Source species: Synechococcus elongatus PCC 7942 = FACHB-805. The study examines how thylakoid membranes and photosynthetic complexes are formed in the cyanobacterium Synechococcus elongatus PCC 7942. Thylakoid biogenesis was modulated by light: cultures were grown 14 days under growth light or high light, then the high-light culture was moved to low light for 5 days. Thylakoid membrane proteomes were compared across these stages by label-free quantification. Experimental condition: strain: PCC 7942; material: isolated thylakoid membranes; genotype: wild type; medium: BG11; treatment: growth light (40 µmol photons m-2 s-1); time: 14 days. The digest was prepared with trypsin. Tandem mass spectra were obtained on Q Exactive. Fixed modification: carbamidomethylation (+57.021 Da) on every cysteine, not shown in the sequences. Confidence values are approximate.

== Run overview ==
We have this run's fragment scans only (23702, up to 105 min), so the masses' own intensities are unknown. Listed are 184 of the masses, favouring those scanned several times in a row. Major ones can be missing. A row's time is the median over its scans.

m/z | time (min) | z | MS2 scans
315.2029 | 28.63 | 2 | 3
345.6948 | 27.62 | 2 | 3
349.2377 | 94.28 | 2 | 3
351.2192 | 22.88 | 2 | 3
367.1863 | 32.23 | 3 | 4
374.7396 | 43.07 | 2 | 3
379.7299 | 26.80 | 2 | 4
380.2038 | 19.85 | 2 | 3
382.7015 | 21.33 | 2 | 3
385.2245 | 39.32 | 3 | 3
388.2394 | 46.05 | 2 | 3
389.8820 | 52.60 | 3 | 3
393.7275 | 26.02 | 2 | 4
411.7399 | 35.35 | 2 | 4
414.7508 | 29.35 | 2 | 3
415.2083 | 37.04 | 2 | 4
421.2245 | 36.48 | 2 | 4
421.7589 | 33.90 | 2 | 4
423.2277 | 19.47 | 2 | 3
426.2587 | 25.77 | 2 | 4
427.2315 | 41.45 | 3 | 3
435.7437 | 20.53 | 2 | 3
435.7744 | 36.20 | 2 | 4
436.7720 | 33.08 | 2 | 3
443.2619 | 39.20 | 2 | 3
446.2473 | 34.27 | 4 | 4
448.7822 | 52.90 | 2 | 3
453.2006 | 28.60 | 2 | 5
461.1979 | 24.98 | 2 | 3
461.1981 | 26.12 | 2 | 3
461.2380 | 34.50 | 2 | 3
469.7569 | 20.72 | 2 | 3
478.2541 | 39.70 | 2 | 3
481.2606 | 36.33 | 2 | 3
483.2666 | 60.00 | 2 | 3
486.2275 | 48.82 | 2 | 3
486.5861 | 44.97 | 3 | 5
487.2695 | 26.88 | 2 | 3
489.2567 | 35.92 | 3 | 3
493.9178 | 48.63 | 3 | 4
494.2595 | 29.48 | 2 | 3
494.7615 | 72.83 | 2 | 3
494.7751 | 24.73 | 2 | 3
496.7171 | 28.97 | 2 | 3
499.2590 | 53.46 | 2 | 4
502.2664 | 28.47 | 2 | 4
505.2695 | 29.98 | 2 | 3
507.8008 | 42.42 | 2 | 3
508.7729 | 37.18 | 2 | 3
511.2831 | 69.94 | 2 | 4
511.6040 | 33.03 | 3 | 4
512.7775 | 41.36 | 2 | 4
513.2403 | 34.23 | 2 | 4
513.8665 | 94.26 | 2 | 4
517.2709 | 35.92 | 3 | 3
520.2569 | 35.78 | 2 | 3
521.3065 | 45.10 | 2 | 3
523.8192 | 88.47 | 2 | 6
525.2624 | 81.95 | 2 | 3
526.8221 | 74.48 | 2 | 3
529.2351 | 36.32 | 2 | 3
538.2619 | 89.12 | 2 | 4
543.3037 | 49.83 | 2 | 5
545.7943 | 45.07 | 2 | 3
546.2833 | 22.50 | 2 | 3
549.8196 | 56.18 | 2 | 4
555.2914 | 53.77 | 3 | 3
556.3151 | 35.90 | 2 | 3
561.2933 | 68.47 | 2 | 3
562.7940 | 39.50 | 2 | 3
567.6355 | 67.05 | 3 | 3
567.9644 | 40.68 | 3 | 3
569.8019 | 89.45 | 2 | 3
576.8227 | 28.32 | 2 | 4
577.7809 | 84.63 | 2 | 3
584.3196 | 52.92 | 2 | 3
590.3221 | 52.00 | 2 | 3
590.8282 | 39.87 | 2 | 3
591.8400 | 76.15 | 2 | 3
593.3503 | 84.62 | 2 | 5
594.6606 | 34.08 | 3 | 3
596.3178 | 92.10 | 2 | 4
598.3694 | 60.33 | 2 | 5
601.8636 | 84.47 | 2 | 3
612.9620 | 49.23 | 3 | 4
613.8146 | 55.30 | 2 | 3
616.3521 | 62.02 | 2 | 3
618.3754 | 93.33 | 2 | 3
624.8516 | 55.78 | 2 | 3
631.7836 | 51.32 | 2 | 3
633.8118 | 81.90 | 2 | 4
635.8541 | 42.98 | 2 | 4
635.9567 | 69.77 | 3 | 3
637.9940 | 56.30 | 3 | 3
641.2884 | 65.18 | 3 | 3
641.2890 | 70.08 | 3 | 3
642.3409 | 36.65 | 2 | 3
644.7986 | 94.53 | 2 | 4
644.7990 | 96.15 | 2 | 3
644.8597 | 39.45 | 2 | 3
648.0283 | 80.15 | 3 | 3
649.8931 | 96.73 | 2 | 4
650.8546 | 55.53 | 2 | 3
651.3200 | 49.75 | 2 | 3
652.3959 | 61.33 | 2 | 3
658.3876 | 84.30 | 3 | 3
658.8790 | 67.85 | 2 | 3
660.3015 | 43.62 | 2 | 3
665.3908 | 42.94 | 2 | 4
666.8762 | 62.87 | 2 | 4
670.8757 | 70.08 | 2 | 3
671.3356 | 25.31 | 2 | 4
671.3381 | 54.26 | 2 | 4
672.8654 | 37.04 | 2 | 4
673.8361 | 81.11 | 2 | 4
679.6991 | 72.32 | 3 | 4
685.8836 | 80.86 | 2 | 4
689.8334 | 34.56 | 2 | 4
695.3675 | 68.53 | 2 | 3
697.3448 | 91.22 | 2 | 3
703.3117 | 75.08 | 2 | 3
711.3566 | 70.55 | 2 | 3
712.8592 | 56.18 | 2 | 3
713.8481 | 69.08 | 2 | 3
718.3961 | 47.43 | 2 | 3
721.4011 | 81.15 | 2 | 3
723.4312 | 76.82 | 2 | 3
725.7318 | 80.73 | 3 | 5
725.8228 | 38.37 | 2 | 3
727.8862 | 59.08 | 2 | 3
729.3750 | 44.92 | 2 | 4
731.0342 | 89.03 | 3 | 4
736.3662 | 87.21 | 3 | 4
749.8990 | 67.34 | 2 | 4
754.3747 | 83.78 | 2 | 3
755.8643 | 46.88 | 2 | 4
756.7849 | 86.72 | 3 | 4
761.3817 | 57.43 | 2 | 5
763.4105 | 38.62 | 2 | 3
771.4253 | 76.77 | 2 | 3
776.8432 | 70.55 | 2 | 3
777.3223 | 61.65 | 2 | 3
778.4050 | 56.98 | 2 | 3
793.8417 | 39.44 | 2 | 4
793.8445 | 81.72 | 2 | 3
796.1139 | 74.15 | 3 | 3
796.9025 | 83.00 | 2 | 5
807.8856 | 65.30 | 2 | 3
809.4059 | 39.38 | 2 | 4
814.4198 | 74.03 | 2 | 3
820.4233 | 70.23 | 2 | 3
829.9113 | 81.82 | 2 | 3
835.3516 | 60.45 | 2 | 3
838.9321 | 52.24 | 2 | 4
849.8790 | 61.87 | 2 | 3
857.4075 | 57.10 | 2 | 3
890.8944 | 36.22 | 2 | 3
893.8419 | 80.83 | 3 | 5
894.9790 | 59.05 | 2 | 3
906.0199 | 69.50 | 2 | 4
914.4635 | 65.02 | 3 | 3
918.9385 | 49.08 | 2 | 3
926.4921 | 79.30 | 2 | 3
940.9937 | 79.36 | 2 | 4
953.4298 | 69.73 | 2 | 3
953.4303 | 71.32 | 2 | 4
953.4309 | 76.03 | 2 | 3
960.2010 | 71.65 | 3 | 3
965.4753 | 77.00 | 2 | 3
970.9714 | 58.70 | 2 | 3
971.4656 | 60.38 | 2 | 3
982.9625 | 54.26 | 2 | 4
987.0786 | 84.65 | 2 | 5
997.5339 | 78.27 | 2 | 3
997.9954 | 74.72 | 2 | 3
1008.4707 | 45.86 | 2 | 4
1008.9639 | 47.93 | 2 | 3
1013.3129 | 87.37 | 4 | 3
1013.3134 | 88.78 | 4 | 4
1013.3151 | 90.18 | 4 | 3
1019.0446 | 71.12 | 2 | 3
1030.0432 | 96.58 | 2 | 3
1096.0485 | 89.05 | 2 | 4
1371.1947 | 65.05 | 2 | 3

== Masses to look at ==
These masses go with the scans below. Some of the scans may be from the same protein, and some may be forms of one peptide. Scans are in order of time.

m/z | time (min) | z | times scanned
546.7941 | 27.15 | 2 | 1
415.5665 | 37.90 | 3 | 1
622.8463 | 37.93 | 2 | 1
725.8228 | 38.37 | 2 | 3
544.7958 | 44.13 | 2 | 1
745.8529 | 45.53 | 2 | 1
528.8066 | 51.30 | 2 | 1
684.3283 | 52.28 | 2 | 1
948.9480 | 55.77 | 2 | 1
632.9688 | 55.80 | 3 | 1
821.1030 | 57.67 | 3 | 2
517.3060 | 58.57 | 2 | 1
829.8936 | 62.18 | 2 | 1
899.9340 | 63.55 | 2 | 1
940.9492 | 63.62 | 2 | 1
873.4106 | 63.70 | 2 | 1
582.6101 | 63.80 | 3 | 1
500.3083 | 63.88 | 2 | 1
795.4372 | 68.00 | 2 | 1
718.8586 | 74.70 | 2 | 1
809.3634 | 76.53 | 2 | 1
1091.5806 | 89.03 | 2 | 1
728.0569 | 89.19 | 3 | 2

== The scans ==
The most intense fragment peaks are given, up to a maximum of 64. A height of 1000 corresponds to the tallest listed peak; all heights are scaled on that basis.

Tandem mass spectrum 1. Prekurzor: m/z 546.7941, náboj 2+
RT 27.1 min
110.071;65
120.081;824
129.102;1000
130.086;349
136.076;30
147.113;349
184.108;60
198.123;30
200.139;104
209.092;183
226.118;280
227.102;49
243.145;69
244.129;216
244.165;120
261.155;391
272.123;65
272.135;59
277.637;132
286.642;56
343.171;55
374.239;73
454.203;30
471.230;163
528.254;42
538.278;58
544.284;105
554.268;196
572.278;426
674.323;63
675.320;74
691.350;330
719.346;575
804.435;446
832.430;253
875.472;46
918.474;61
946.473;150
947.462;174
Sequence: RDAQTFLNK (prob. 99%)
Protein: DUF4214 domain-containing protein (Synpcc7942_1128, Q31P61)
Annotation:
m/z 120.08: F immonium
m/z 129.10: y1-18
m/z 130.09: y1-17
m/z 147.11: y1
m/z 243.15: y2-18
m/z 244.13: y2-17
m/z 261.16: y2
m/z 272.14: b2
m/z 277.64: b5-18^2+
m/z 286.64: b5^2+
m/z 343.17: b3
m/z 374.24: y3
m/z 454.20: b4-17
m/z 471.23: b4
m/z 538.28: prec-17^2+
m/z 544.28: a5
m/z 554.27: b5-18
m/z 572.28: b5
m/z 691.35: a6
m/z 719.35: b6
m/z 804.44: a7
m/z 832.43: b7
m/z 918.47: y8-18
m/z 946.47: b8

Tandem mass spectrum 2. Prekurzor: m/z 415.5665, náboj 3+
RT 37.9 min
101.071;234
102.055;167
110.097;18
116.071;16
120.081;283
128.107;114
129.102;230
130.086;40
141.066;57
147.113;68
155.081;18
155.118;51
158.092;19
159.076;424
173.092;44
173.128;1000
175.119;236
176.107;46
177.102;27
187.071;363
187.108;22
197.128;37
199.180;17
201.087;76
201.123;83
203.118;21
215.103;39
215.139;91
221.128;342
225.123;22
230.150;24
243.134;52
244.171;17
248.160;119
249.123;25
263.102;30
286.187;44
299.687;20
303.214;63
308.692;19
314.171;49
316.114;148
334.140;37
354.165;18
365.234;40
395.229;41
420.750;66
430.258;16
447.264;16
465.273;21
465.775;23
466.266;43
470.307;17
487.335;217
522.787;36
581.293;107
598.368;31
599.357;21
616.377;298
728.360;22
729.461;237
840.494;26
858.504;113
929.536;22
Sequence: TVDAELEALKR (prob. 99%)
Protein: Membrane-associated 30 kD protein-like (Synpcc7942_0794, Q31Q43)
Annotation:
m/z 102.06: E immonium
m/z 158.09: y1-17
m/z 159.08: int DA-28
m/z 173.09: int AE-28
m/z 173.13: a2
m/z 175.12: y1
m/z 187.07: int DA
m/z 187.11: int VD-28
m/z 201.09: int AE
m/z 201.12: b2
m/z 215.10: int VD
m/z 215.14: int EL-28
m/z 225.12: int EL-18
m/z 243.13: int EL
m/z 244.17: y4^2+
m/z 286.19: y2-17
m/z 299.69: y5-18^2+
m/z 303.21: y2
m/z 308.69: y5^2+
m/z 314.17: int AEL
m/z 316.11: int DAE
m/z 365.23: y6^2+
m/z 420.75: y7-18^2+
m/z 465.27: y8^2+
m/z 465.78: y8^2+ isotope
m/z 470.31: y4-17
m/z 487.34: y4
m/z 522.79: y9^2+
m/z 598.37: y5-18
m/z 599.36: y5-17
m/z 616.38: y5
m/z 729.46: y6
m/z 840.49: y7-18
m/z 858.50: y7
m/z 929.54: y8

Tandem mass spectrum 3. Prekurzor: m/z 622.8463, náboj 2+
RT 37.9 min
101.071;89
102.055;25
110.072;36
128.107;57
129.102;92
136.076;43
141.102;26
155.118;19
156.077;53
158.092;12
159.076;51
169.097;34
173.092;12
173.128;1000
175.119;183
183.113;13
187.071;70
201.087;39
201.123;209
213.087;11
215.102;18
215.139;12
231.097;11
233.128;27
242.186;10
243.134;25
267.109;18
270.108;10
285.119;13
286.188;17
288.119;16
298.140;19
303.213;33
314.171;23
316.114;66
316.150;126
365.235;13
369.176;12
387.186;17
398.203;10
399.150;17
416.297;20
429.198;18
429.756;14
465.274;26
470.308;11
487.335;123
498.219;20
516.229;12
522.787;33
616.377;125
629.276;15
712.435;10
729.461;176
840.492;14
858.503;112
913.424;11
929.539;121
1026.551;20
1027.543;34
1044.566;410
Same neutral mass as scan 2, in a different charge state and at about the same time. The peaks in common include scan 2's y4, y5, y6, y6^2+, y7, y8, y8^2+ and y9^2+.
Sequence: TVDAELEALKR (prob. 99%)
Protein: Membrane-associated 30 kD protein-like (Synpcc7942_0794, Q31Q43)
Annotation:
m/z 102.06: E immonium
m/z 158.09: y1-17
m/z 159.08: int DA-28
m/z 173.09: int AE-28
m/z 173.13: a2
m/z 175.12: y1
m/z 183.11: b2-18
m/z 187.07: int DA
m/z 201.09: int AE
m/z 201.12: b2
m/z 215.10: int VD
m/z 215.14: int EL-28
m/z 242.19: int LK
m/z 243.13: int EL
m/z 286.19: y2-17
m/z 298.14: b3-18
m/z 303.21: y2
m/z 314.17: int AEL
m/z 316.11: int DAE
m/z 316.15: b3
m/z 365.24: y6^2+
m/z 369.18: b4-18
m/z 387.19: b4
m/z 416.30: y3
m/z 429.20: int DAEL
m/z 429.76: y7^2+
m/z 465.27: y8^2+
m/z 470.31: y4-17
m/z 487.34: y4
m/z 498.22: b5-18
m/z 516.23: b5
m/z 522.79: y9^2+
m/z 616.38: y5
m/z 712.44: y6-17
m/z 729.46: y6
m/z 840.49: y7-18
m/z 858.50: y7
m/z 929.54: y8
m/z 1026.55: y9-18
m/z 1027.54: y9-17
m/z 1044.57: y9

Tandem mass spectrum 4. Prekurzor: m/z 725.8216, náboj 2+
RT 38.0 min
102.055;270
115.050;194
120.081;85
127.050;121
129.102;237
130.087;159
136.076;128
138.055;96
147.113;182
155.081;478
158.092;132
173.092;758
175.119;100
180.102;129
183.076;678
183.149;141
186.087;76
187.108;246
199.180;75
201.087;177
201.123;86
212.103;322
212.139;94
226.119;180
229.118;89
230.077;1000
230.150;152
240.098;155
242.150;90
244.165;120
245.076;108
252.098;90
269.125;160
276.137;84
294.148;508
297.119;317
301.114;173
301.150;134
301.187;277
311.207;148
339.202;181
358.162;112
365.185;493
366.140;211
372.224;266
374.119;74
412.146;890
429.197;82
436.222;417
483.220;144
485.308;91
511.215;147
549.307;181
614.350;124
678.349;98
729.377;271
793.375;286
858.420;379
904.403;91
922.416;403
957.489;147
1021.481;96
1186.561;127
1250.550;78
Sequence: EAGGDVEDELAAM[Oxidation]K (prob. 99%)
Protein: Membrane-associated 30 kD protein-like (Synpcc7942_0794, Q31Q43)
Annotation:
m/z 102.06: a1
m/z 115.05: int GG
m/z 129.10: y1-18
m/z 130.09: y1-17
m/z 147.11: y1
m/z 173.09: a2
m/z 183.08: b2-18
m/z 186.09: int AGG
m/z 201.09: b2
m/z 201.12: int VE-28
m/z 229.12: int VE
m/z 230.08: int GGD
m/z 230.15: y2-64
m/z 240.10: b3-18
m/z 245.08: int ED
m/z 276.14: y2-18
m/z 294.15: y2
m/z 297.12: b4-18
m/z 301.11: int AGGD
m/z 301.19: y3-64
m/z 358.16: int DEL
m/z 365.19: y3
m/z 372.22: y4-64
m/z 374.12: int EDE
m/z 412.15: b5-18
m/z 429.20: int DELA
m/z 436.22: y4
m/z 485.31: y5-64
m/z 511.22: b6-18
m/z 549.31: y5
m/z 614.35: y6-64
m/z 678.35: y6
m/z 729.38: y7-64
m/z 793.38: y7
m/z 858.42: y8-64
m/z 904.40: y8-18
m/z 922.42: y8
m/z 957.49: y9-64
m/z 1021.48: y9
m/z 1186.56: y12-64
m/z 1250.55: y12

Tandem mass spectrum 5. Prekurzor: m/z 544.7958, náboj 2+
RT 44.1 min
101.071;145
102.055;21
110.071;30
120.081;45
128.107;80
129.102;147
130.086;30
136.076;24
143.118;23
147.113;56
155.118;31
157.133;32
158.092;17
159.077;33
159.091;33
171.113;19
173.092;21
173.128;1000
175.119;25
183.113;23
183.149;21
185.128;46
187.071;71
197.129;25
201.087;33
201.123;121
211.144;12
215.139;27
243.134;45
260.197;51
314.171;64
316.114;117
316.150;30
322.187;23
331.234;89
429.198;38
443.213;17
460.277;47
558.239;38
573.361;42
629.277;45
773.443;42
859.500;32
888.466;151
Compared with scan 2, this peptide measures about 156.10 Da lighter. Recurring here: that scan's b2. Shifted by that mass: scan 2's y2 to 147.11 (y1 here), y4 to 331.23 (y3 here), y5 to 460.28 (y4 here), y6 to 573.36 (y5 here), y8 to 773.44 (y7 here).
Sequence: TVDAELEALK (prob. 99%)
Protein: Membrane-associated 30 kD protein-like (Synpcc7942_0794, Q31Q43)
Annotation:
m/z 102.06: E immonium
m/z 129.10: y1-18
m/z 130.09: y1-17
m/z 147.11: y1
m/z 157.13: int AL-28
m/z 159.08: int DA-28
m/z 173.09: int AE-28
m/z 173.13: a2
m/z 183.11: b2-18
m/z 185.13: int AL
m/z 187.07: int DA
m/z 201.09: int AE
m/z 201.12: b2
m/z 215.14: int EL-28
m/z 243.13: int EL
m/z 260.20: y2
m/z 314.17: int AEL
m/z 316.11: int DAE
m/z 316.15: b3
m/z 331.23: y3
m/z 429.20: int DAEL
m/z 443.21: int AELE
m/z 460.28: y4
m/z 573.36: y5
m/z 773.44: y7
m/z 888.47: y8

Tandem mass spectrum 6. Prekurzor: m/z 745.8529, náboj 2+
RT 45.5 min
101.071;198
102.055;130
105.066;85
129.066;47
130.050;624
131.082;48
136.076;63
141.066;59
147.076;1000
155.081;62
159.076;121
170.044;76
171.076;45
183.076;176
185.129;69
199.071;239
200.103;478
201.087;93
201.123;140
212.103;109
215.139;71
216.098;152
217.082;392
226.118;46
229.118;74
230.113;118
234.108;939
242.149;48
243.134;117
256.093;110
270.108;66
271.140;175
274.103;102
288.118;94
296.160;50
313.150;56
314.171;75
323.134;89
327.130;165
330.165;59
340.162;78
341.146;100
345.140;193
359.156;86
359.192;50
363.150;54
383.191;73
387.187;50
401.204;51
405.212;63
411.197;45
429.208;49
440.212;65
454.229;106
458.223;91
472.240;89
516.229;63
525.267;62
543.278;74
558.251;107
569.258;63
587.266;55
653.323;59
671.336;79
Sequence: AQASAELAGTDLESQ (prob. 99%)
Protein: Membrane-associated 30 kD protein-like (Synpcc7942_0794, Q31Q43)
Annotation:
m/z 101.07: Q immonium
m/z 102.06: E immonium
m/z 129.07: y1-18
m/z 130.05: y1-17
m/z 131.08: int AS-28
m/z 141.07: int AS-18
m/z 147.08: y1
m/z 159.08: int AS
m/z 183.08: b2-17
m/z 185.13: int LA
m/z 200.10: b2
m/z 201.09: int AE
m/z 201.12: int DL-28
m/z 212.10: int ASA-18
m/z 215.14: int EL-28
m/z 216.10: y2-18
m/z 217.08: y2-17
m/z 229.12: int DL
m/z 230.11: int ASA
m/z 234.11: y2
m/z 242.15: int LAG
m/z 243.13: int EL
m/z 256.09: int GTD-18
m/z 270.11: int SAE-18
m/z 271.14: b3
m/z 274.10: int GTD
m/z 288.12: int SAE
m/z 296.16: int AEL-18
m/z 314.17: int AEL
m/z 330.17: int TDL
m/z 340.16: b4-18
m/z 341.15: b4-17
m/z 345.14: y3-18
m/z 359.16: int ASAE
m/z 363.15: y3
m/z 387.19: int GTDL
m/z 401.20: int SAEL
m/z 411.20: b5-18
m/z 429.21: b5
m/z 458.22: y4-18
m/z 558.25: b6
m/z 653.32: b7-18
m/z 671.34: b7

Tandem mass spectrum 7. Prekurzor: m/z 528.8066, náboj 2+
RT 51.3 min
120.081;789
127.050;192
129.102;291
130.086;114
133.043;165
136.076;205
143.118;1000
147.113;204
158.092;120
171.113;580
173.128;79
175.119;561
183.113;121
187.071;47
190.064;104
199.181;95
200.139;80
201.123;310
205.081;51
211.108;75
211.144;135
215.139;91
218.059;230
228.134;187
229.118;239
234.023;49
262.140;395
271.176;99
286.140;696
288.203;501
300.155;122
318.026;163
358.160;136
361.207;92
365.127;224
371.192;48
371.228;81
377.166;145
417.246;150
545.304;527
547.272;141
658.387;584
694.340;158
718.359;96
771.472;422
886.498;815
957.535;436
Sequence: VADLLQEIR (prob. 99%)
Protein: Tryptophan synthase alpha chain (trpA, Q31R76)
Annotation:
m/z 143.12: a2
m/z 158.09: y1-17
m/z 171.11: b2
m/z 175.12: y1
m/z 187.07: int AD
m/z 201.12: int DL-28
m/z 229.12: int DL
m/z 271.18: y2-17
m/z 286.14: b3
m/z 288.20: y2
m/z 300.16: int ADL
m/z 371.19: int LQE
m/z 417.25: y3
m/z 545.30: y4
m/z 658.39: y5
m/z 771.47: y6
m/z 886.50: y7
m/z 957.54: y8

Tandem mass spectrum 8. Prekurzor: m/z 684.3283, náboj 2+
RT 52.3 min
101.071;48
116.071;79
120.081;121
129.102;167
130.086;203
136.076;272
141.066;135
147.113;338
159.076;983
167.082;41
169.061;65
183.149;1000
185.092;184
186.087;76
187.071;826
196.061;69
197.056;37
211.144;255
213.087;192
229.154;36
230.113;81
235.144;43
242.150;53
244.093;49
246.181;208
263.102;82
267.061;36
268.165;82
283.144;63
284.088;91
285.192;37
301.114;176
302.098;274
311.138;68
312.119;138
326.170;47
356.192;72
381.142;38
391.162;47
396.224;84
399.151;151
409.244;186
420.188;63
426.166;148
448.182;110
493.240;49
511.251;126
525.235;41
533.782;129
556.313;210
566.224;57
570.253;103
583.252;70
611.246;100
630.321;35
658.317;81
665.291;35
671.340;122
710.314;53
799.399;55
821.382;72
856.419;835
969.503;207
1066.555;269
Sequence: DADPIGQDFYVK (prob. 99%)
Protein: DUF4214 domain-containing protein (Synpcc7942_1128, Q31P61)
Annotation:
m/z 101.07: Q immonium
m/z 120.08: F immonium
m/z 129.10: y1-18
m/z 130.09: y1-17
m/z 136.08: Y immonium
m/z 147.11: y1
m/z 159.08: a2
m/z 169.06: b2-18
m/z 183.15: int PI-28
m/z 185.09: int DP-28
m/z 186.09: int GQ
m/z 187.07: b2
m/z 211.14: int PI
m/z 213.09: int DP
m/z 229.15: y2-17
m/z 244.09: int QD
m/z 246.18: y2
m/z 263.10: int DF
m/z 268.17: int PIG
m/z 283.14: int FY-28
m/z 284.09: b3-18
m/z 301.11: int GQD
m/z 302.10: b3
m/z 311.14: int FY
m/z 326.17: int DPI
m/z 381.14: b4-18
m/z 391.16: int QDF
m/z 396.22: int PIGQ
m/z 399.15: b4
m/z 409.24: y3
m/z 426.17: int DFY
m/z 448.18: int GQDF
m/z 511.25: int PIGQD
m/z 525.24: int DFYV
m/z 533.78: y9^2+
m/z 556.31: y4
m/z 658.32: int PIGQDF
m/z 671.34: y5
m/z 799.40: y6
m/z 856.42: y7
m/z 969.50: y8
m/z 1066.56: y9

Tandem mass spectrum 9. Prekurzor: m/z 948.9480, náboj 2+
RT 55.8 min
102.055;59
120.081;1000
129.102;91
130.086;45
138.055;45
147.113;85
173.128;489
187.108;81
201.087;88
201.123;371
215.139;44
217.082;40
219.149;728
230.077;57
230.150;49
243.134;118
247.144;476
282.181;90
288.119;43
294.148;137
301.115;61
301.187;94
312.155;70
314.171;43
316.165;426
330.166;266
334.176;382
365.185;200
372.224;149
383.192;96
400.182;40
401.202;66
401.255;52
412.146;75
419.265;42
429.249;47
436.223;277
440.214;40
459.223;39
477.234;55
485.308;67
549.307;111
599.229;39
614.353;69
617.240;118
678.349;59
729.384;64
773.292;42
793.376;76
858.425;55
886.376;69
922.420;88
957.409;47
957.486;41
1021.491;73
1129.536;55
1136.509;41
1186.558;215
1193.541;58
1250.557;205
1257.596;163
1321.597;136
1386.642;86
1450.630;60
Compared with scan 4, the neutral mass is about 446.25 Da heavier. Recurring here: that scan's y3, y4, y5, y6, y7, y8, y9 and y12.
Sequence: FVSLEAGGDVEDELAAM[Oxidation]K (prob. 99%)
Protein: Membrane-associated 30 kD protein-like (Synpcc7942_0794, Q31Q43)
Annotation:
m/z 102.06: E immonium
m/z 120.08: F immonium
m/z 129.10: y1-18
m/z 130.09: y1-17
m/z 147.11: y1
m/z 173.13: int SL-28
m/z 187.11: int VS
m/z 201.09: int EA
m/z 201.12: int SL
m/z 215.14: int LE-28
m/z 219.15: a2
m/z 230.08: int GGD
m/z 230.15: y2-64
m/z 243.13: int LE
m/z 247.14: b2
m/z 294.15: y2
m/z 301.12: int AGGD
m/z 301.19: y3-64
m/z 312.16: int SLE-18
m/z 314.17: int LEA
m/z 316.17: b3-18
m/z 330.17: int SLE
m/z 334.18: b3
m/z 365.19: y3
m/z 372.22: y4-64
m/z 401.20: int SLEA
m/z 429.25: b4-18
m/z 436.22: y4
m/z 485.31: y5-64
m/z 549.31: y5
m/z 614.35: y6-64
m/z 678.35: y6
m/z 793.38: y7
m/z 858.43: y8-64
m/z 922.42: y8
m/z 957.49: y9-64
m/z 1021.49: y9
m/z 1129.54: y11-64
m/z 1136.51: y10
m/z 1186.56: y12-64
m/z 1193.54: y11
m/z 1250.56: y12
m/z 1257.60: y13-64
m/z 1321.60: y13
m/z 1386.64: y14-64
m/z 1450.63: y14

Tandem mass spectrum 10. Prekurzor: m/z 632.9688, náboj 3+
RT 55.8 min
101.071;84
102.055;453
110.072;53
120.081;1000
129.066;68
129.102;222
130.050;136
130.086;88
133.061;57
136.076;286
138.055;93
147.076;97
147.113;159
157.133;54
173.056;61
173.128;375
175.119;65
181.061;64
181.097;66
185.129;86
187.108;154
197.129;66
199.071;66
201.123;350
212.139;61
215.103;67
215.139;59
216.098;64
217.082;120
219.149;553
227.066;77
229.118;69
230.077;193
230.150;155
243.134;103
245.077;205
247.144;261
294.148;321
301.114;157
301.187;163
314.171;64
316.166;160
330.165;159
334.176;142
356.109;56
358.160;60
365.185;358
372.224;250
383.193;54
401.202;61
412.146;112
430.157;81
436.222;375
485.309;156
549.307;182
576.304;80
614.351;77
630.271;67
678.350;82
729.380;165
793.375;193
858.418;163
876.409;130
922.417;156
Same neutral mass as scan 9, in a different charge state and at about the same time. Recurring here: scan 9's y1, y2, y3, y4, y5, y6, y7 and y8.
Sequence: FVSLEAGGDVEDELAAM[Oxidation]K (prob. 99%)
Protein: Membrane-associated 30 kD protein-like (Synpcc7942_0794, Q31Q43)
Annotation:
m/z 101.07: int AG-28
m/z 102.06: E immonium
m/z 120.08: F immonium
m/z 129.07: int AG
m/z 129.10: y1-18
m/z 130.09: y1-17
m/z 147.11: y1
m/z 157.13: int LA-28
m/z 173.06: int GD
m/z 173.13: int SL-28
m/z 185.13: int LA
m/z 187.11: int VS
m/z 201.12: int SL
m/z 215.10: int DV
m/z 215.14: int LE-28
m/z 217.08: int ED-28
m/z 219.15: a2
m/z 227.07: int ED-18
m/z 229.12: int VE
m/z 230.08: int GGD
m/z 230.15: y2-64
m/z 243.13: int LE
m/z 245.08: int ED
m/z 247.14: b2
m/z 294.15: y2
m/z 301.11: int AGGD
m/z 301.19: y3-64
m/z 314.17: int LEA
m/z 316.17: b3-18
m/z 330.17: int SLE
m/z 334.18: b3
m/z 358.16: int DEL
m/z 365.19: y3
m/z 372.22: y4-64
m/z 401.20: int SLEA
m/z 436.22: y4
m/z 485.31: y5-64
m/z 549.31: y5
m/z 576.30: b5
m/z 614.35: y6-64
m/z 678.35: y6
m/z 729.38: y7-64
m/z 793.38: y7
m/z 858.42: y8-64
m/z 876.41: b9
m/z 922.42: y8

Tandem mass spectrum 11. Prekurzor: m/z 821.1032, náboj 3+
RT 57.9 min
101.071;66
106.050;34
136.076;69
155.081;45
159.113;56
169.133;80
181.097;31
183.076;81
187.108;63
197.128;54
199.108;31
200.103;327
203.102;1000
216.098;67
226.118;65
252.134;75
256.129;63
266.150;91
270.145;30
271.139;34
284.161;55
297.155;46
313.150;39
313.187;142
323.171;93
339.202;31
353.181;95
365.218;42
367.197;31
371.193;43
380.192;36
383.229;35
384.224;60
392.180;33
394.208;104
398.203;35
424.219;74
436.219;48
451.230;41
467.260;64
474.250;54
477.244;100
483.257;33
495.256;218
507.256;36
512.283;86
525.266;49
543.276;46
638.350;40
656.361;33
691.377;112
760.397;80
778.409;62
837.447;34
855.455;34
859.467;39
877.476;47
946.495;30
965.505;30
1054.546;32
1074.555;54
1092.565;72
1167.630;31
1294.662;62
Sequence: AQLAGAPTATTALPPGAATPVSVSQPS (prob. 90%)
Protein: Membrane-associated 30 kD protein-like (Synpcc7942_0794, Q31Q43)
Annotation:
m/z 101.07: Q immonium
m/z 106.05: y1
m/z 155.08: int PG
m/z 159.11: int VS-28
m/z 169.13: int PV-28
m/z 181.10: int PT-18
m/z 183.08: b2-17
m/z 187.11: int VS
m/z 197.13: int PV
m/z 199.11: int PT
m/z 200.10: b2
m/z 203.10: y2
m/z 216.10: int SQ
m/z 226.12: int QP
m/z 252.13: int PPG
m/z 266.15: int PVS-18
m/z 270.15: int APT
m/z 284.16: int PVS
m/z 297.16: int AGAP
m/z 313.15: y3-18
m/z 313.19: b3
m/z 323.17: int PPGA
m/z 365.22: int LPPG
m/z 367.20: b4-17
m/z 371.19: int PTAT
m/z 383.23: int TALP
m/z 384.22: b4
m/z 394.21: int PPGAA
m/z 398.20: int PGAAT
m/z 424.22: b5-17
m/z 495.26: b6-17
m/z 512.28: b6
m/z 543.28: int PTATTA
m/z 965.51: b11-18
m/z 1054.55: b12
m/z 1167.63: b13
m/z 1294.66: y14

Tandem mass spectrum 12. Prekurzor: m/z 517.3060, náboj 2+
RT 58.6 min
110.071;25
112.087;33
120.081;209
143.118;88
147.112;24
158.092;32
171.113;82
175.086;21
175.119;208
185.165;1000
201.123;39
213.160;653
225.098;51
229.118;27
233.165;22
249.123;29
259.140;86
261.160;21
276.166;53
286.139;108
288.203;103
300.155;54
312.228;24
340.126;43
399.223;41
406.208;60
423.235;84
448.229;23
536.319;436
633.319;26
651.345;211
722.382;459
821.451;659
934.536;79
Sequence: VLVADLFTR (prob. 99%)
Protein: DUF4214 domain-containing protein (Synpcc7942_1128, Q31P61)
Annotation:
m/z 112.09: R-17 immonium
m/z 120.08: F immonium
m/z 143.12: int VA-28
m/z 158.09: y1-17
m/z 171.11: int VA
m/z 175.12: y1
m/z 185.17: a2
m/z 201.12: int DL-28
m/z 213.16: b2
m/z 229.12: int DL
m/z 233.17: int LF-28
m/z 249.12: int FT
m/z 259.14: y2-17
m/z 261.16: int LF
m/z 276.17: y2
m/z 286.14: int VAD
m/z 300.16: int ADL
m/z 312.23: b3
m/z 399.22: int LVAD
m/z 406.21: y3-17
m/z 423.24: y3
m/z 536.32: y4
m/z 651.35: y5
m/z 722.38: y6
m/z 821.45: y7
m/z 934.54: y8

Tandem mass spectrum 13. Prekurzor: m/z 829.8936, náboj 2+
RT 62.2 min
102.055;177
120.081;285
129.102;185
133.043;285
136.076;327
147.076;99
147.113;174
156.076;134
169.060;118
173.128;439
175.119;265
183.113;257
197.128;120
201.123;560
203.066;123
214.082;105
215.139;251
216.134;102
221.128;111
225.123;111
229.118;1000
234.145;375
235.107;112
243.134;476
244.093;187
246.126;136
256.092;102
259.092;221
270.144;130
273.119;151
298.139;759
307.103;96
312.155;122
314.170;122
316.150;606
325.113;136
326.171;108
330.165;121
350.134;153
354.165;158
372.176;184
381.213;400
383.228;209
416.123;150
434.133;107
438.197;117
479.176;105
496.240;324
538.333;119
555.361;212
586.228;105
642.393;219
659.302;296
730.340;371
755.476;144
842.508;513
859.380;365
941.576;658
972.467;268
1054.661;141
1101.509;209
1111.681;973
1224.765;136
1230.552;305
Sequence: LDSLEEIEAYDFSK (prob. 99%)
Protein: DUF4214 domain-containing protein (Synpcc7942_1128, Q31P61)
Annotation:
m/z 102.06: E immonium
m/z 120.08: F immonium
m/z 129.10: y1-18
m/z 136.08: Y immonium
m/z 147.11: y1
m/z 201.12: a2
m/z 203.07: int DS
m/z 215.14: int LE-28
m/z 216.13: y2-18
m/z 225.12: int LE-18
m/z 229.12: b2
m/z 234.15: y2
m/z 235.11: int AY
m/z 243.13: int LE
m/z 259.09: int EE
m/z 298.14: b3-18
m/z 312.16: int SLE-18
m/z 314.17: int IEA
m/z 316.15: b3
m/z 330.17: int SLE
m/z 350.13: int AYD
m/z 354.17: int LEE-18
m/z 372.18: int LEE
m/z 381.21: y3
m/z 479.18: int EAYD
m/z 496.24: y4
m/z 659.30: y5
m/z 730.34: y6
m/z 859.38: y7
m/z 972.47: y8
m/z 1101.51: y9
m/z 1230.55: y10

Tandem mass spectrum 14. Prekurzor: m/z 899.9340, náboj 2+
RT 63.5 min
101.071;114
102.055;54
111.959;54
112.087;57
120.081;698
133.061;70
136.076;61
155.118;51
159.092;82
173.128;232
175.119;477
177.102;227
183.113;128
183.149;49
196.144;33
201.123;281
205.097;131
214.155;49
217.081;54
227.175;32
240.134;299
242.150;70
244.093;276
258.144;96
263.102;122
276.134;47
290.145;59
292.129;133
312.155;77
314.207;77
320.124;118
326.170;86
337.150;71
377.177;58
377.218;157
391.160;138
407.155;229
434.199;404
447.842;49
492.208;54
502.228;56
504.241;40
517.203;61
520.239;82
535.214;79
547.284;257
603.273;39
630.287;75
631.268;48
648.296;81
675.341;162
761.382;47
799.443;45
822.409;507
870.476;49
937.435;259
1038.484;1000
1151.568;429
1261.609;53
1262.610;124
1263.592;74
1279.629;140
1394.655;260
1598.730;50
Sequence: LSGFDQITDFQIGSDR (prob. 99%)
Protein: DUF4214 domain-containing protein (Synpcc7942_1128, Q31P61)
Annotation:
m/z 101.07: Q immonium
m/z 112.09: R-17 immonium
m/z 120.08: F immonium
m/z 173.13: a2
m/z 175.12: y1
m/z 177.10: int GF-28
m/z 183.11: b2-18
m/z 201.12: b2
m/z 205.10: int GF
m/z 214.16: int QI-28
m/z 217.08: int TD
m/z 240.13: b3-18
m/z 242.15: int QI
m/z 244.09: int DQ
m/z 258.14: b3
m/z 263.10: int FD
m/z 276.13: int FQ
m/z 290.15: y2
m/z 292.13: int SGF
m/z 320.12: int GFD
m/z 377.18: y3
m/z 391.16: int FDQ
m/z 407.16: int SGFD
m/z 434.20: y4
m/z 492.21: int TDFQ
m/z 502.23: b5-18
m/z 504.24: int FDQI
m/z 520.24: b5
m/z 547.28: y5
m/z 630.29: b6-18
m/z 631.27: b6-17
m/z 648.30: b6
m/z 675.34: y6
m/z 761.38: b7
m/z 822.41: y7
m/z 937.44: y8
m/z 1038.48: y9
m/z 1151.57: y10
m/z 1261.61: y11-18
m/z 1262.61: y11-17
m/z 1279.63: y11
m/z 1394.66: y12
m/z 1598.73: y14

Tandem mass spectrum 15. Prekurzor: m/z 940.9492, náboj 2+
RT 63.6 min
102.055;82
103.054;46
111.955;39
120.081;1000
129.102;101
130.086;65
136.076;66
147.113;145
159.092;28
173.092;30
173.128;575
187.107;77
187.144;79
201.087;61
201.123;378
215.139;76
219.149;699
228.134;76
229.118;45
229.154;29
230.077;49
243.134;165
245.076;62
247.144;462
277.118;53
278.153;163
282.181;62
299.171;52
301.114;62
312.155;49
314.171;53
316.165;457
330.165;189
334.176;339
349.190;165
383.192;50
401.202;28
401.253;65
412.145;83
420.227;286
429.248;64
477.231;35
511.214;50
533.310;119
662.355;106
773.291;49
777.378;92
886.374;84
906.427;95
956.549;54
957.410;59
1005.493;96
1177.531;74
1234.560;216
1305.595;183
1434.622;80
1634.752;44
Against scan 9, the neutral mass is about 16.00 Da lighter. The peaks in common include scan 9's b2, b3 and y1. Moved by the same mass: that scan's y2 to 278.15, y3 to 349.19, y4 to 420.23, y5 to 533.31, y6 to 662.36.
Sequence: FVSLEAGGDVEDELAAMK (prob. 99%)
Protein: Membrane-associated 30 kD protein-like (Synpcc7942_0794, Q31Q43)
Annotation:
m/z 102.06: E immonium
m/z 120.08: F immonium
m/z 129.10: y1-18
m/z 130.09: y1-17
m/z 147.11: y1
m/z 173.09: int EA-28
m/z 173.13: int SL-28
m/z 187.11: int VS
m/z 201.09: int EA
m/z 201.12: int SL
m/z 215.14: int LE-28
m/z 219.15: a2
m/z 229.12: int VE
m/z 230.08: int GGD
m/z 243.13: int LE
m/z 245.08: int ED
m/z 247.14: b2
m/z 278.15: y2
m/z 301.11: int AGGD
m/z 312.16: int SLE-18
m/z 314.17: int LEA
m/z 316.17: b3-18
m/z 330.17: int SLE
m/z 334.18: b3
m/z 349.19: y3
m/z 401.20: int SLEA
m/z 420.23: y4
m/z 429.25: b4-18
m/z 533.31: y5
m/z 662.36: y6
m/z 777.38: y7
m/z 906.43: y8
m/z 1005.49: y9
m/z 1177.53: y11
m/z 1234.56: y12
m/z 1305.60: y13
m/z 1634.75: y16

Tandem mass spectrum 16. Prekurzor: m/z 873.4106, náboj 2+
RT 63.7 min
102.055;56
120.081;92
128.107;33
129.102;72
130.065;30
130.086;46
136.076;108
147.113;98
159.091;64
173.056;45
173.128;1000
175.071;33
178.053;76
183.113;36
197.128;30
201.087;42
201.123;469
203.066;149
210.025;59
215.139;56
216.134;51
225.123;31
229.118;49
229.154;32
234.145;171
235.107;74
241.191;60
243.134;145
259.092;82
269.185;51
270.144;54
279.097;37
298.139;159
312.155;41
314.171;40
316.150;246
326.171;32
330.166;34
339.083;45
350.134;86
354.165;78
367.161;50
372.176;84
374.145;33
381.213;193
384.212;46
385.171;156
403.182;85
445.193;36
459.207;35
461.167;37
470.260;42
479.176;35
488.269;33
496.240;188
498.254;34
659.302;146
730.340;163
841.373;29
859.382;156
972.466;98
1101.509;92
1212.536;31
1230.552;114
Relative to scan 13, the neutral mass is about 87.03 Da heavier. Recurring here: scan 13's y3, y4, y5, y6, y7, y8, y9 and y10. Moved by the same mass: scan 13's b2 to 316.15 (b3 here), b3 to 403.18 (b4 here).
Sequence: SLDSLEEIEAYDFSK (prob. 99%)
Protein: DUF4214 domain-containing protein (Synpcc7942_1128, Q31P61)
Annotation:
m/z 102.06: E immonium
m/z 120.08: F immonium
m/z 129.10: y1-18
m/z 130.09: y1-17
m/z 136.08: Y immonium
m/z 147.11: y1
m/z 173.13: a2
m/z 175.07: int DS-28
m/z 183.11: b2-18
m/z 201.09: int EA
m/z 201.12: b2
m/z 203.07: int DS
m/z 215.14: int LE-28
m/z 216.13: y2-18
m/z 225.12: int LE-18
m/z 229.12: int LD
m/z 234.15: y2
m/z 235.11: int AY
m/z 243.13: int LE
m/z 259.09: int EE
m/z 279.10: int YD
m/z 298.14: b3-18
m/z 312.16: int SLE-18
m/z 314.17: int IEA
m/z 316.15: b3
m/z 330.17: int SLE
m/z 350.13: int AYD
m/z 354.17: int LEE-18
m/z 372.18: int LEE
m/z 381.21: y3
m/z 385.17: b4-18
m/z 403.18: b4
m/z 445.19: int DSLE
m/z 459.21: int SLEE
m/z 479.18: int EAYD
m/z 496.24: y4
m/z 498.25: b5-18
m/z 659.30: y5
m/z 730.34: y6
m/z 841.37: y7-18
m/z 859.38: y7
m/z 972.47: y8
m/z 1101.51: y9
m/z 1212.54: y10-18
m/z 1230.55: y10

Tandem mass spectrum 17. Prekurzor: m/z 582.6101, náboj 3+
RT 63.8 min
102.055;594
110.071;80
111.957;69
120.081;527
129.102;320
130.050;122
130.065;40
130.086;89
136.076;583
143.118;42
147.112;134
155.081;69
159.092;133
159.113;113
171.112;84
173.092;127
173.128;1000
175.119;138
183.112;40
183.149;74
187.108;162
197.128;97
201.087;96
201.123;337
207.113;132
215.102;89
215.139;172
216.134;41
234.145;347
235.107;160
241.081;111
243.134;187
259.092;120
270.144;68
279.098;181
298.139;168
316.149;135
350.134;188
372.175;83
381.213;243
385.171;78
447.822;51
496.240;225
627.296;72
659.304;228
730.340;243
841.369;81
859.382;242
The same neutral mass as scan 16, in a different charge state and at about the same time. Shared peaks include scan 16's b3, y1, y2, y3, y4, y5, y6 and y7.
Sequence: SLDSLEEIEAYDFSK (prob. 99%)
Protein: DUF4214 domain-containing protein (Synpcc7942_1128, Q31P61)
Annotation:
m/z 102.06: E immonium
m/z 120.08: F immonium
m/z 129.10: y1-18
m/z 130.09: y1-17
m/z 136.08: Y immonium
m/z 147.11: y1
m/z 173.09: int EA-28
m/z 173.13: a2
m/z 183.11: b2-18
m/z 201.09: int EA
m/z 201.12: b2
m/z 207.11: int AY-28
m/z 215.14: int LE-28
m/z 216.13: y2-18
m/z 234.15: y2
m/z 235.11: int AY
m/z 241.08: int EE-18
m/z 243.13: int LE
m/z 259.09: int EE
m/z 279.10: int YD
m/z 298.14: b3-18
m/z 316.15: b3
m/z 350.13: int AYD
m/z 372.18: int LEE
m/z 381.21: y3
m/z 385.17: b4-18
m/z 496.24: y4
m/z 627.30: b6-18
m/z 659.30: y5
m/z 730.34: y6
m/z 841.37: y7-18
m/z 859.38: y7

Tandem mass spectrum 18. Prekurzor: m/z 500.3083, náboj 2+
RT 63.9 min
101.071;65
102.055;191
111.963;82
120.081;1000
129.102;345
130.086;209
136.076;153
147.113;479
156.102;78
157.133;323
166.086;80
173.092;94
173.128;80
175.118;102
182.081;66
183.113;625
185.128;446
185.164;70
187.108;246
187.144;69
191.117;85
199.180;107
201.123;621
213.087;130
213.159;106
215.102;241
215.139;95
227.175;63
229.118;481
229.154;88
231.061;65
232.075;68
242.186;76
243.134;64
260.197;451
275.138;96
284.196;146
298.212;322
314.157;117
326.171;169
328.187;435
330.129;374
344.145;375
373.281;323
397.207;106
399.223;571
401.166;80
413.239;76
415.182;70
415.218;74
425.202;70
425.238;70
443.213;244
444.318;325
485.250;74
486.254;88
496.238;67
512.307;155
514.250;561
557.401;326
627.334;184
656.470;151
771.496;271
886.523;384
Sequence: LDDVLALLK (prob. 99%)
Protein: Tryptophan synthase alpha chain (trpA, Q31R76)
Annotation:
m/z 129.10: y1-18
m/z 130.09: y1-17
m/z 147.11: y1
m/z 201.12: a2
m/z 229.12: b2
m/z 242.19: y2-18
m/z 260.20: y2
m/z 284.20: int VLA
m/z 298.21: int LAL
m/z 328.19: int DVL
m/z 330.13: int DDV
m/z 344.15: b3
m/z 373.28: y3
m/z 399.22: int DVLA
m/z 415.22: a4
m/z 425.20: b4-18
m/z 443.21: b4
m/z 444.32: y4
m/z 557.40: y5
m/z 627.33: b6
m/z 656.47: y6
m/z 771.50: y7
m/z 886.52: y8

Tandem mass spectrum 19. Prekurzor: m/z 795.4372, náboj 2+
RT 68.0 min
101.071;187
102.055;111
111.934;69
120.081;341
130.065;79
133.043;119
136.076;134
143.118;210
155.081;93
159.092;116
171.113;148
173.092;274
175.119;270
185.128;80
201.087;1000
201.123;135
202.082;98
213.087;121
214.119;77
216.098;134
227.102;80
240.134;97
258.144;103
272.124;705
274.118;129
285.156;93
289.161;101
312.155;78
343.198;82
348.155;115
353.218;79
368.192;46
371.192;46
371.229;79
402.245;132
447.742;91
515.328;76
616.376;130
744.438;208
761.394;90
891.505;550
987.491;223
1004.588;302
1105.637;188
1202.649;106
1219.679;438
Sequence: AEAVNTLFQTILNR (prob. 99%)
Protein: DUF4214 domain-containing protein (Synpcc7942_1128, Q31P61)
Annotation:
m/z 101.07: Q immonium
m/z 102.06: E immonium
m/z 120.08: F immonium
m/z 143.12: int AV-28
m/z 171.11: int AV
m/z 173.09: a2
m/z 175.12: y1
m/z 201.09: b2
m/z 214.12: int VN
m/z 216.10: int NT
m/z 272.12: b3
m/z 285.16: int AVN
m/z 289.16: y2
m/z 343.20: a4
m/z 371.19: b4
m/z 402.25: y3
m/z 515.33: y4
m/z 616.38: y5
m/z 744.44: y6
m/z 891.51: y7
m/z 1004.59: y8
m/z 1105.64: y9
m/z 1202.65: y10-17
m/z 1219.68: y10

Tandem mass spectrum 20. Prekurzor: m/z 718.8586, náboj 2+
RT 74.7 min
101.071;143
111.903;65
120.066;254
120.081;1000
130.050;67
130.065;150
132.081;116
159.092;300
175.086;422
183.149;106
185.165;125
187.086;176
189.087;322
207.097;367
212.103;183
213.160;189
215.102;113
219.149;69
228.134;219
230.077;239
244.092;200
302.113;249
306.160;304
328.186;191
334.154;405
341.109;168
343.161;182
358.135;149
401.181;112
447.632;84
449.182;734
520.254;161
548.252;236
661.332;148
Sequence: FWDVIVQDNLST (prob. 99%)
Protein: DUF4214 domain-containing protein (Synpcc7942_1128, Q31P61)
Annotation:
m/z 101.07: Q immonium
m/z 120.07: y1
m/z 120.08: F immonium
m/z 159.09: W immonium
m/z 185.17: int VI-28
m/z 189.09: y2-18
m/z 207.10: y2
m/z 213.16: int VI
m/z 215.10: int DV
m/z 228.13: int VQ
m/z 230.08: int DN
m/z 244.09: int QD
m/z 302.11: int WD
m/z 306.16: a2
m/z 328.19: int DVI
m/z 334.15: b2
m/z 343.16: int VQD
m/z 358.14: int QDN
m/z 401.18: int WDV
m/z 449.18: b3
m/z 520.25: a4
m/z 548.25: b4
m/z 661.33: b5

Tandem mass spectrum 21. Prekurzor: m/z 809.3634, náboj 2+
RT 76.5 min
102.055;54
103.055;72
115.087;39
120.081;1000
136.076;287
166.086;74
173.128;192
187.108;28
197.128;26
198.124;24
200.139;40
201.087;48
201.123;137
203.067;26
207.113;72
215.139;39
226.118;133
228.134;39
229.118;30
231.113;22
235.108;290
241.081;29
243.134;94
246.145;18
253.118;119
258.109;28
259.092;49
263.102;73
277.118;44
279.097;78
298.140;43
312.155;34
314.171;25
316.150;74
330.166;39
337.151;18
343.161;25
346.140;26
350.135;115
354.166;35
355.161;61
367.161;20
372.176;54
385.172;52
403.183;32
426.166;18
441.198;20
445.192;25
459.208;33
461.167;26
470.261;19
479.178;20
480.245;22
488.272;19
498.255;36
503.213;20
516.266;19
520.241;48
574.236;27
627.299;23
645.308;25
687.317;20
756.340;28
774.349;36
Compared with scan 16, the neutral mass is about 128.09 Da lighter. Shared peaks include scan 16's b2, b3 and b4. Moved by the same mass: scan 16's y3 to 253.12 (y2 here).
Sequence: SLDSLEEIEAYDFS (prob. 99%)
Protein: DUF4214 domain-containing protein (Synpcc7942_1128, Q31P61)
Annotation:
m/z 102.06: E immonium
m/z 120.08: F immonium
m/z 136.08: Y immonium
m/z 173.13: a2
m/z 201.09: int EA
m/z 201.12: b2
m/z 203.07: int DS
m/z 215.14: int LE-28
m/z 229.12: int LD
m/z 235.11: y2-18
m/z 241.08: int EE-18
m/z 243.13: int LE
m/z 253.12: y2
m/z 259.09: int EE
m/z 263.10: int DF
m/z 279.10: int YD
m/z 298.14: b3-18
m/z 312.16: int SLE-18
m/z 314.17: int IEA
m/z 316.15: b3
m/z 330.17: int SLE
m/z 350.14: y3-18
m/z 354.17: int LEE-18
m/z 372.18: int LEE
m/z 385.17: b4-18
m/z 403.18: b4
m/z 426.17: int YDF
m/z 445.19: int DSLE
m/z 459.21: int SLEE
m/z 479.18: int EAYD
m/z 488.27: a5
m/z 498.26: b5-18
m/z 516.27: b5
m/z 627.30: b6-18
m/z 645.31: b6
m/z 756.34: b7-18
m/z 774.35: b7

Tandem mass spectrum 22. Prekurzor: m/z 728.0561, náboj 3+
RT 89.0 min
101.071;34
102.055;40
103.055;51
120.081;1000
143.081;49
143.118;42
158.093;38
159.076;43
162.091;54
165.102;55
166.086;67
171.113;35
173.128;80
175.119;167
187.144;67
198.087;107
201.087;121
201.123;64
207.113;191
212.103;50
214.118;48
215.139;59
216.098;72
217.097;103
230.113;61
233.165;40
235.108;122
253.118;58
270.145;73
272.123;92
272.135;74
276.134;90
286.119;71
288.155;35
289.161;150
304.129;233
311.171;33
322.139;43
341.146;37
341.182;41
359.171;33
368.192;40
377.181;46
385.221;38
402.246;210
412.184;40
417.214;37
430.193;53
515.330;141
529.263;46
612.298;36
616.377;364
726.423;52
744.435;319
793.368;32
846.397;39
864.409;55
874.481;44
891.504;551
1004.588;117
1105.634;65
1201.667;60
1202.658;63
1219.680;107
Relative to scan 19, the neutral mass is about 592.29 Da heavier. The peaks in common include scan 19's y3, y4, y5, y6, y7, y8, y9 and y10. Moved by the same mass: that scan's b2 to 793.37 (b8 here), b3 to 864.41 (b9 here).
Sequence: FSSLSAAEAVNTLFQTILNR (prob. 99%)
Protein: DUF4214 domain-containing protein (Synpcc7942_1128, Q31P61)
Annotation:
m/z 101.07: Q immonium
m/z 102.06: E immonium
m/z 120.08: F immonium
m/z 143.08: int AA
m/z 143.12: int AV-28
m/z 158.09: y1-17
m/z 159.08: int SA
m/z 171.11: int AV
m/z 173.13: int SL-28
m/z 175.12: y1
m/z 187.14: int TL-28
m/z 198.09: int NT-18
m/z 201.09: int AE
m/z 201.12: int SL
m/z 207.11: a2
m/z 212.10: int QT-18
m/z 214.12: int VN
m/z 215.14: int TL
m/z 216.10: int NT
m/z 217.10: b2-18
m/z 230.11: int QT
m/z 235.11: b2
m/z 270.15: int SSL-18
m/z 272.12: int AAE
m/z 272.14: y2-17
m/z 276.13: int FQ
m/z 288.16: int SSL
m/z 289.16: y2
m/z 304.13: b3-18
m/z 322.14: b3
m/z 359.17: int FQT-18
m/z 377.18: int FQT
m/z 385.22: y3-17
m/z 402.25: y3
m/z 417.21: b4-18
m/z 515.33: y4
m/z 616.38: y5
m/z 726.42: y6-18
m/z 744.44: y6
m/z 793.37: b8
m/z 846.40: b9-18
m/z 864.41: b9
m/z 891.50: y7
m/z 1004.59: y8
m/z 1105.63: y9
m/z 1201.67: y10-18
m/z 1202.66: y10-17
m/z 1219.68: y10

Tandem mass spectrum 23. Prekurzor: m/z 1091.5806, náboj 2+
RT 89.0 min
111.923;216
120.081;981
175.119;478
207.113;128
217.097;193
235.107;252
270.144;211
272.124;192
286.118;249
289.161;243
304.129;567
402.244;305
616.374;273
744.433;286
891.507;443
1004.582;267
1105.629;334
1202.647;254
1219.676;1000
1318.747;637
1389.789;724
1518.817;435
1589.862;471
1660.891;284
Same neutral mass as scan 22, in a different charge state and at about the same time. Recurring here: that scan's y2, y3, y5, y6, y7, y8, y9 and y10.
Sequence: FSSLSAAEAVNTLFQTILNR (prob. 99%)
Protein: DUF4214 domain-containing protein (Synpcc7942_1128, Q31P61)
Annotation:
m/z 120.08: F immonium
m/z 175.12: y1
m/z 207.11: a2
m/z 217.10: b2-18
m/z 235.11: b2
m/z 272.12: int AAE
m/z 289.16: y2
m/z 304.13: b3-18
m/z 402.24: y3
m/z 616.37: y5
m/z 744.43: y6
m/z 891.51: y7
m/z 1004.58: y8
m/z 1105.63: y9
m/z 1202.65: y10-17
m/z 1219.68: y10
m/z 1318.75: y11
m/z 1389.79: y12
m/z 1518.82: y13
m/z 1589.86: y14
m/z 1660.89: y15

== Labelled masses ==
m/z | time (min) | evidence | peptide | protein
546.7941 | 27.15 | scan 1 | RDAQTFLNK | DUF4214 domain-containing protein (Q31P61)
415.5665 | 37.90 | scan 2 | TVDAELEALKR | Membrane-associated 30 kD protein-like (Q31Q43)
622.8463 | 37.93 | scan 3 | TVDAELEALKR | Membrane-associated 30 kD protein-like (Q31Q43)
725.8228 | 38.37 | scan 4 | EAGGDVEDELAAM[Oxidation]K | Membrane-associated 30 kD protein-like (Q31Q43)
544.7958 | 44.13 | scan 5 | TVDAELEALK | Membrane-associated 30 kD protein-like (Q31Q43)
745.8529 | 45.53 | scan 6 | AQASAELAGTDLESQ | Membrane-associated 30 kD protein-like (Q31Q43)
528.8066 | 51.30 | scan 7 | VADLLQEIR | trpA
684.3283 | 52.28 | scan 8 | DADPIGQDFYVK | DUF4214 domain-containing protein (Q31P61)
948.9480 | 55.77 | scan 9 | FVSLEAGGDVEDELAAM[Oxidation]K | Membrane-associated 30 kD protein-like (Q31Q43)
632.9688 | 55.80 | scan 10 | FVSLEAGGDVEDELAAM[Oxidation]K | Membrane-associated 30 kD protein-like (Q31Q43)
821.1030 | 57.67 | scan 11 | AQLAGAPTATTALPPGAATPVSVSQPS | Membrane-associated 30 kD protein-like (Q31Q43)
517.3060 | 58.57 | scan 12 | VLVADLFTR | DUF4214 domain-containing protein (Q31P61)
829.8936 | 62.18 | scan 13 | LDSLEEIEAYDFSK | DUF4214 domain-containing protein (Q31P61)
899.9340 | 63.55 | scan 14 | LSGFDQITDFQIGSDR | DUF4214 domain-containing protein (Q31P61)
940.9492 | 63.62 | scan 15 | FVSLEAGGDVEDELAAMK | Membrane-associated 30 kD protein-like (Q31Q43)
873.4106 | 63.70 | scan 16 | SLDSLEEIEAYDFSK | DUF4214 domain-containing protein (Q31P61)
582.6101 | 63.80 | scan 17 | SLDSLEEIEAYDFSK | DUF4214 domain-containing protein (Q31P61)
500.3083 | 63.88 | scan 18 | LDDVLALLK | trpA
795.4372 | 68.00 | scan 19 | AEAVNTLFQTILNR | DUF4214 domain-containing protein (Q31P61)
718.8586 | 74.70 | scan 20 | FWDVIVQDNLST | DUF4214 domain-containing protein (Q31P61)
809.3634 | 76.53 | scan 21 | SLDSLEEIEAYDFS | DUF4214 domain-containing protein (Q31P61)
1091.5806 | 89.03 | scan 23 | FSSLSAAEAVNTLFQTILNR | DUF4214 domain-containing protein (Q31P61)
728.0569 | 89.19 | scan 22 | FSSLSAAEAVNTLFQTILNR | DUF4214 domain-containing protein (Q31P61)

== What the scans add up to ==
- Scans 1, 8, 12, 13, 14, 16, 17, 19, 20, 21, 22 and 23: 10 peptides of DUF4214 domain-containing protein (Synpcc7942_1128, Q31P61). These scans cover residues 28-39, 59-90, 115-147 and 264-279 of its 362 residues.
- Scans 2, 3, 4, 5, 6, 9, 10, 11 and 15: 6 peptides of Membrane-associated 30 kD protein-like (Synpcc7942_0794, Q31Q43). These scans cover residues 182-252 of its 257 residues.
- Scans 7 and 18: 2 peptides of Tryptophan synthase alpha chain (trpA, Q31R76). These scans cover residues 78-86 and 192-200 of its 266 residues.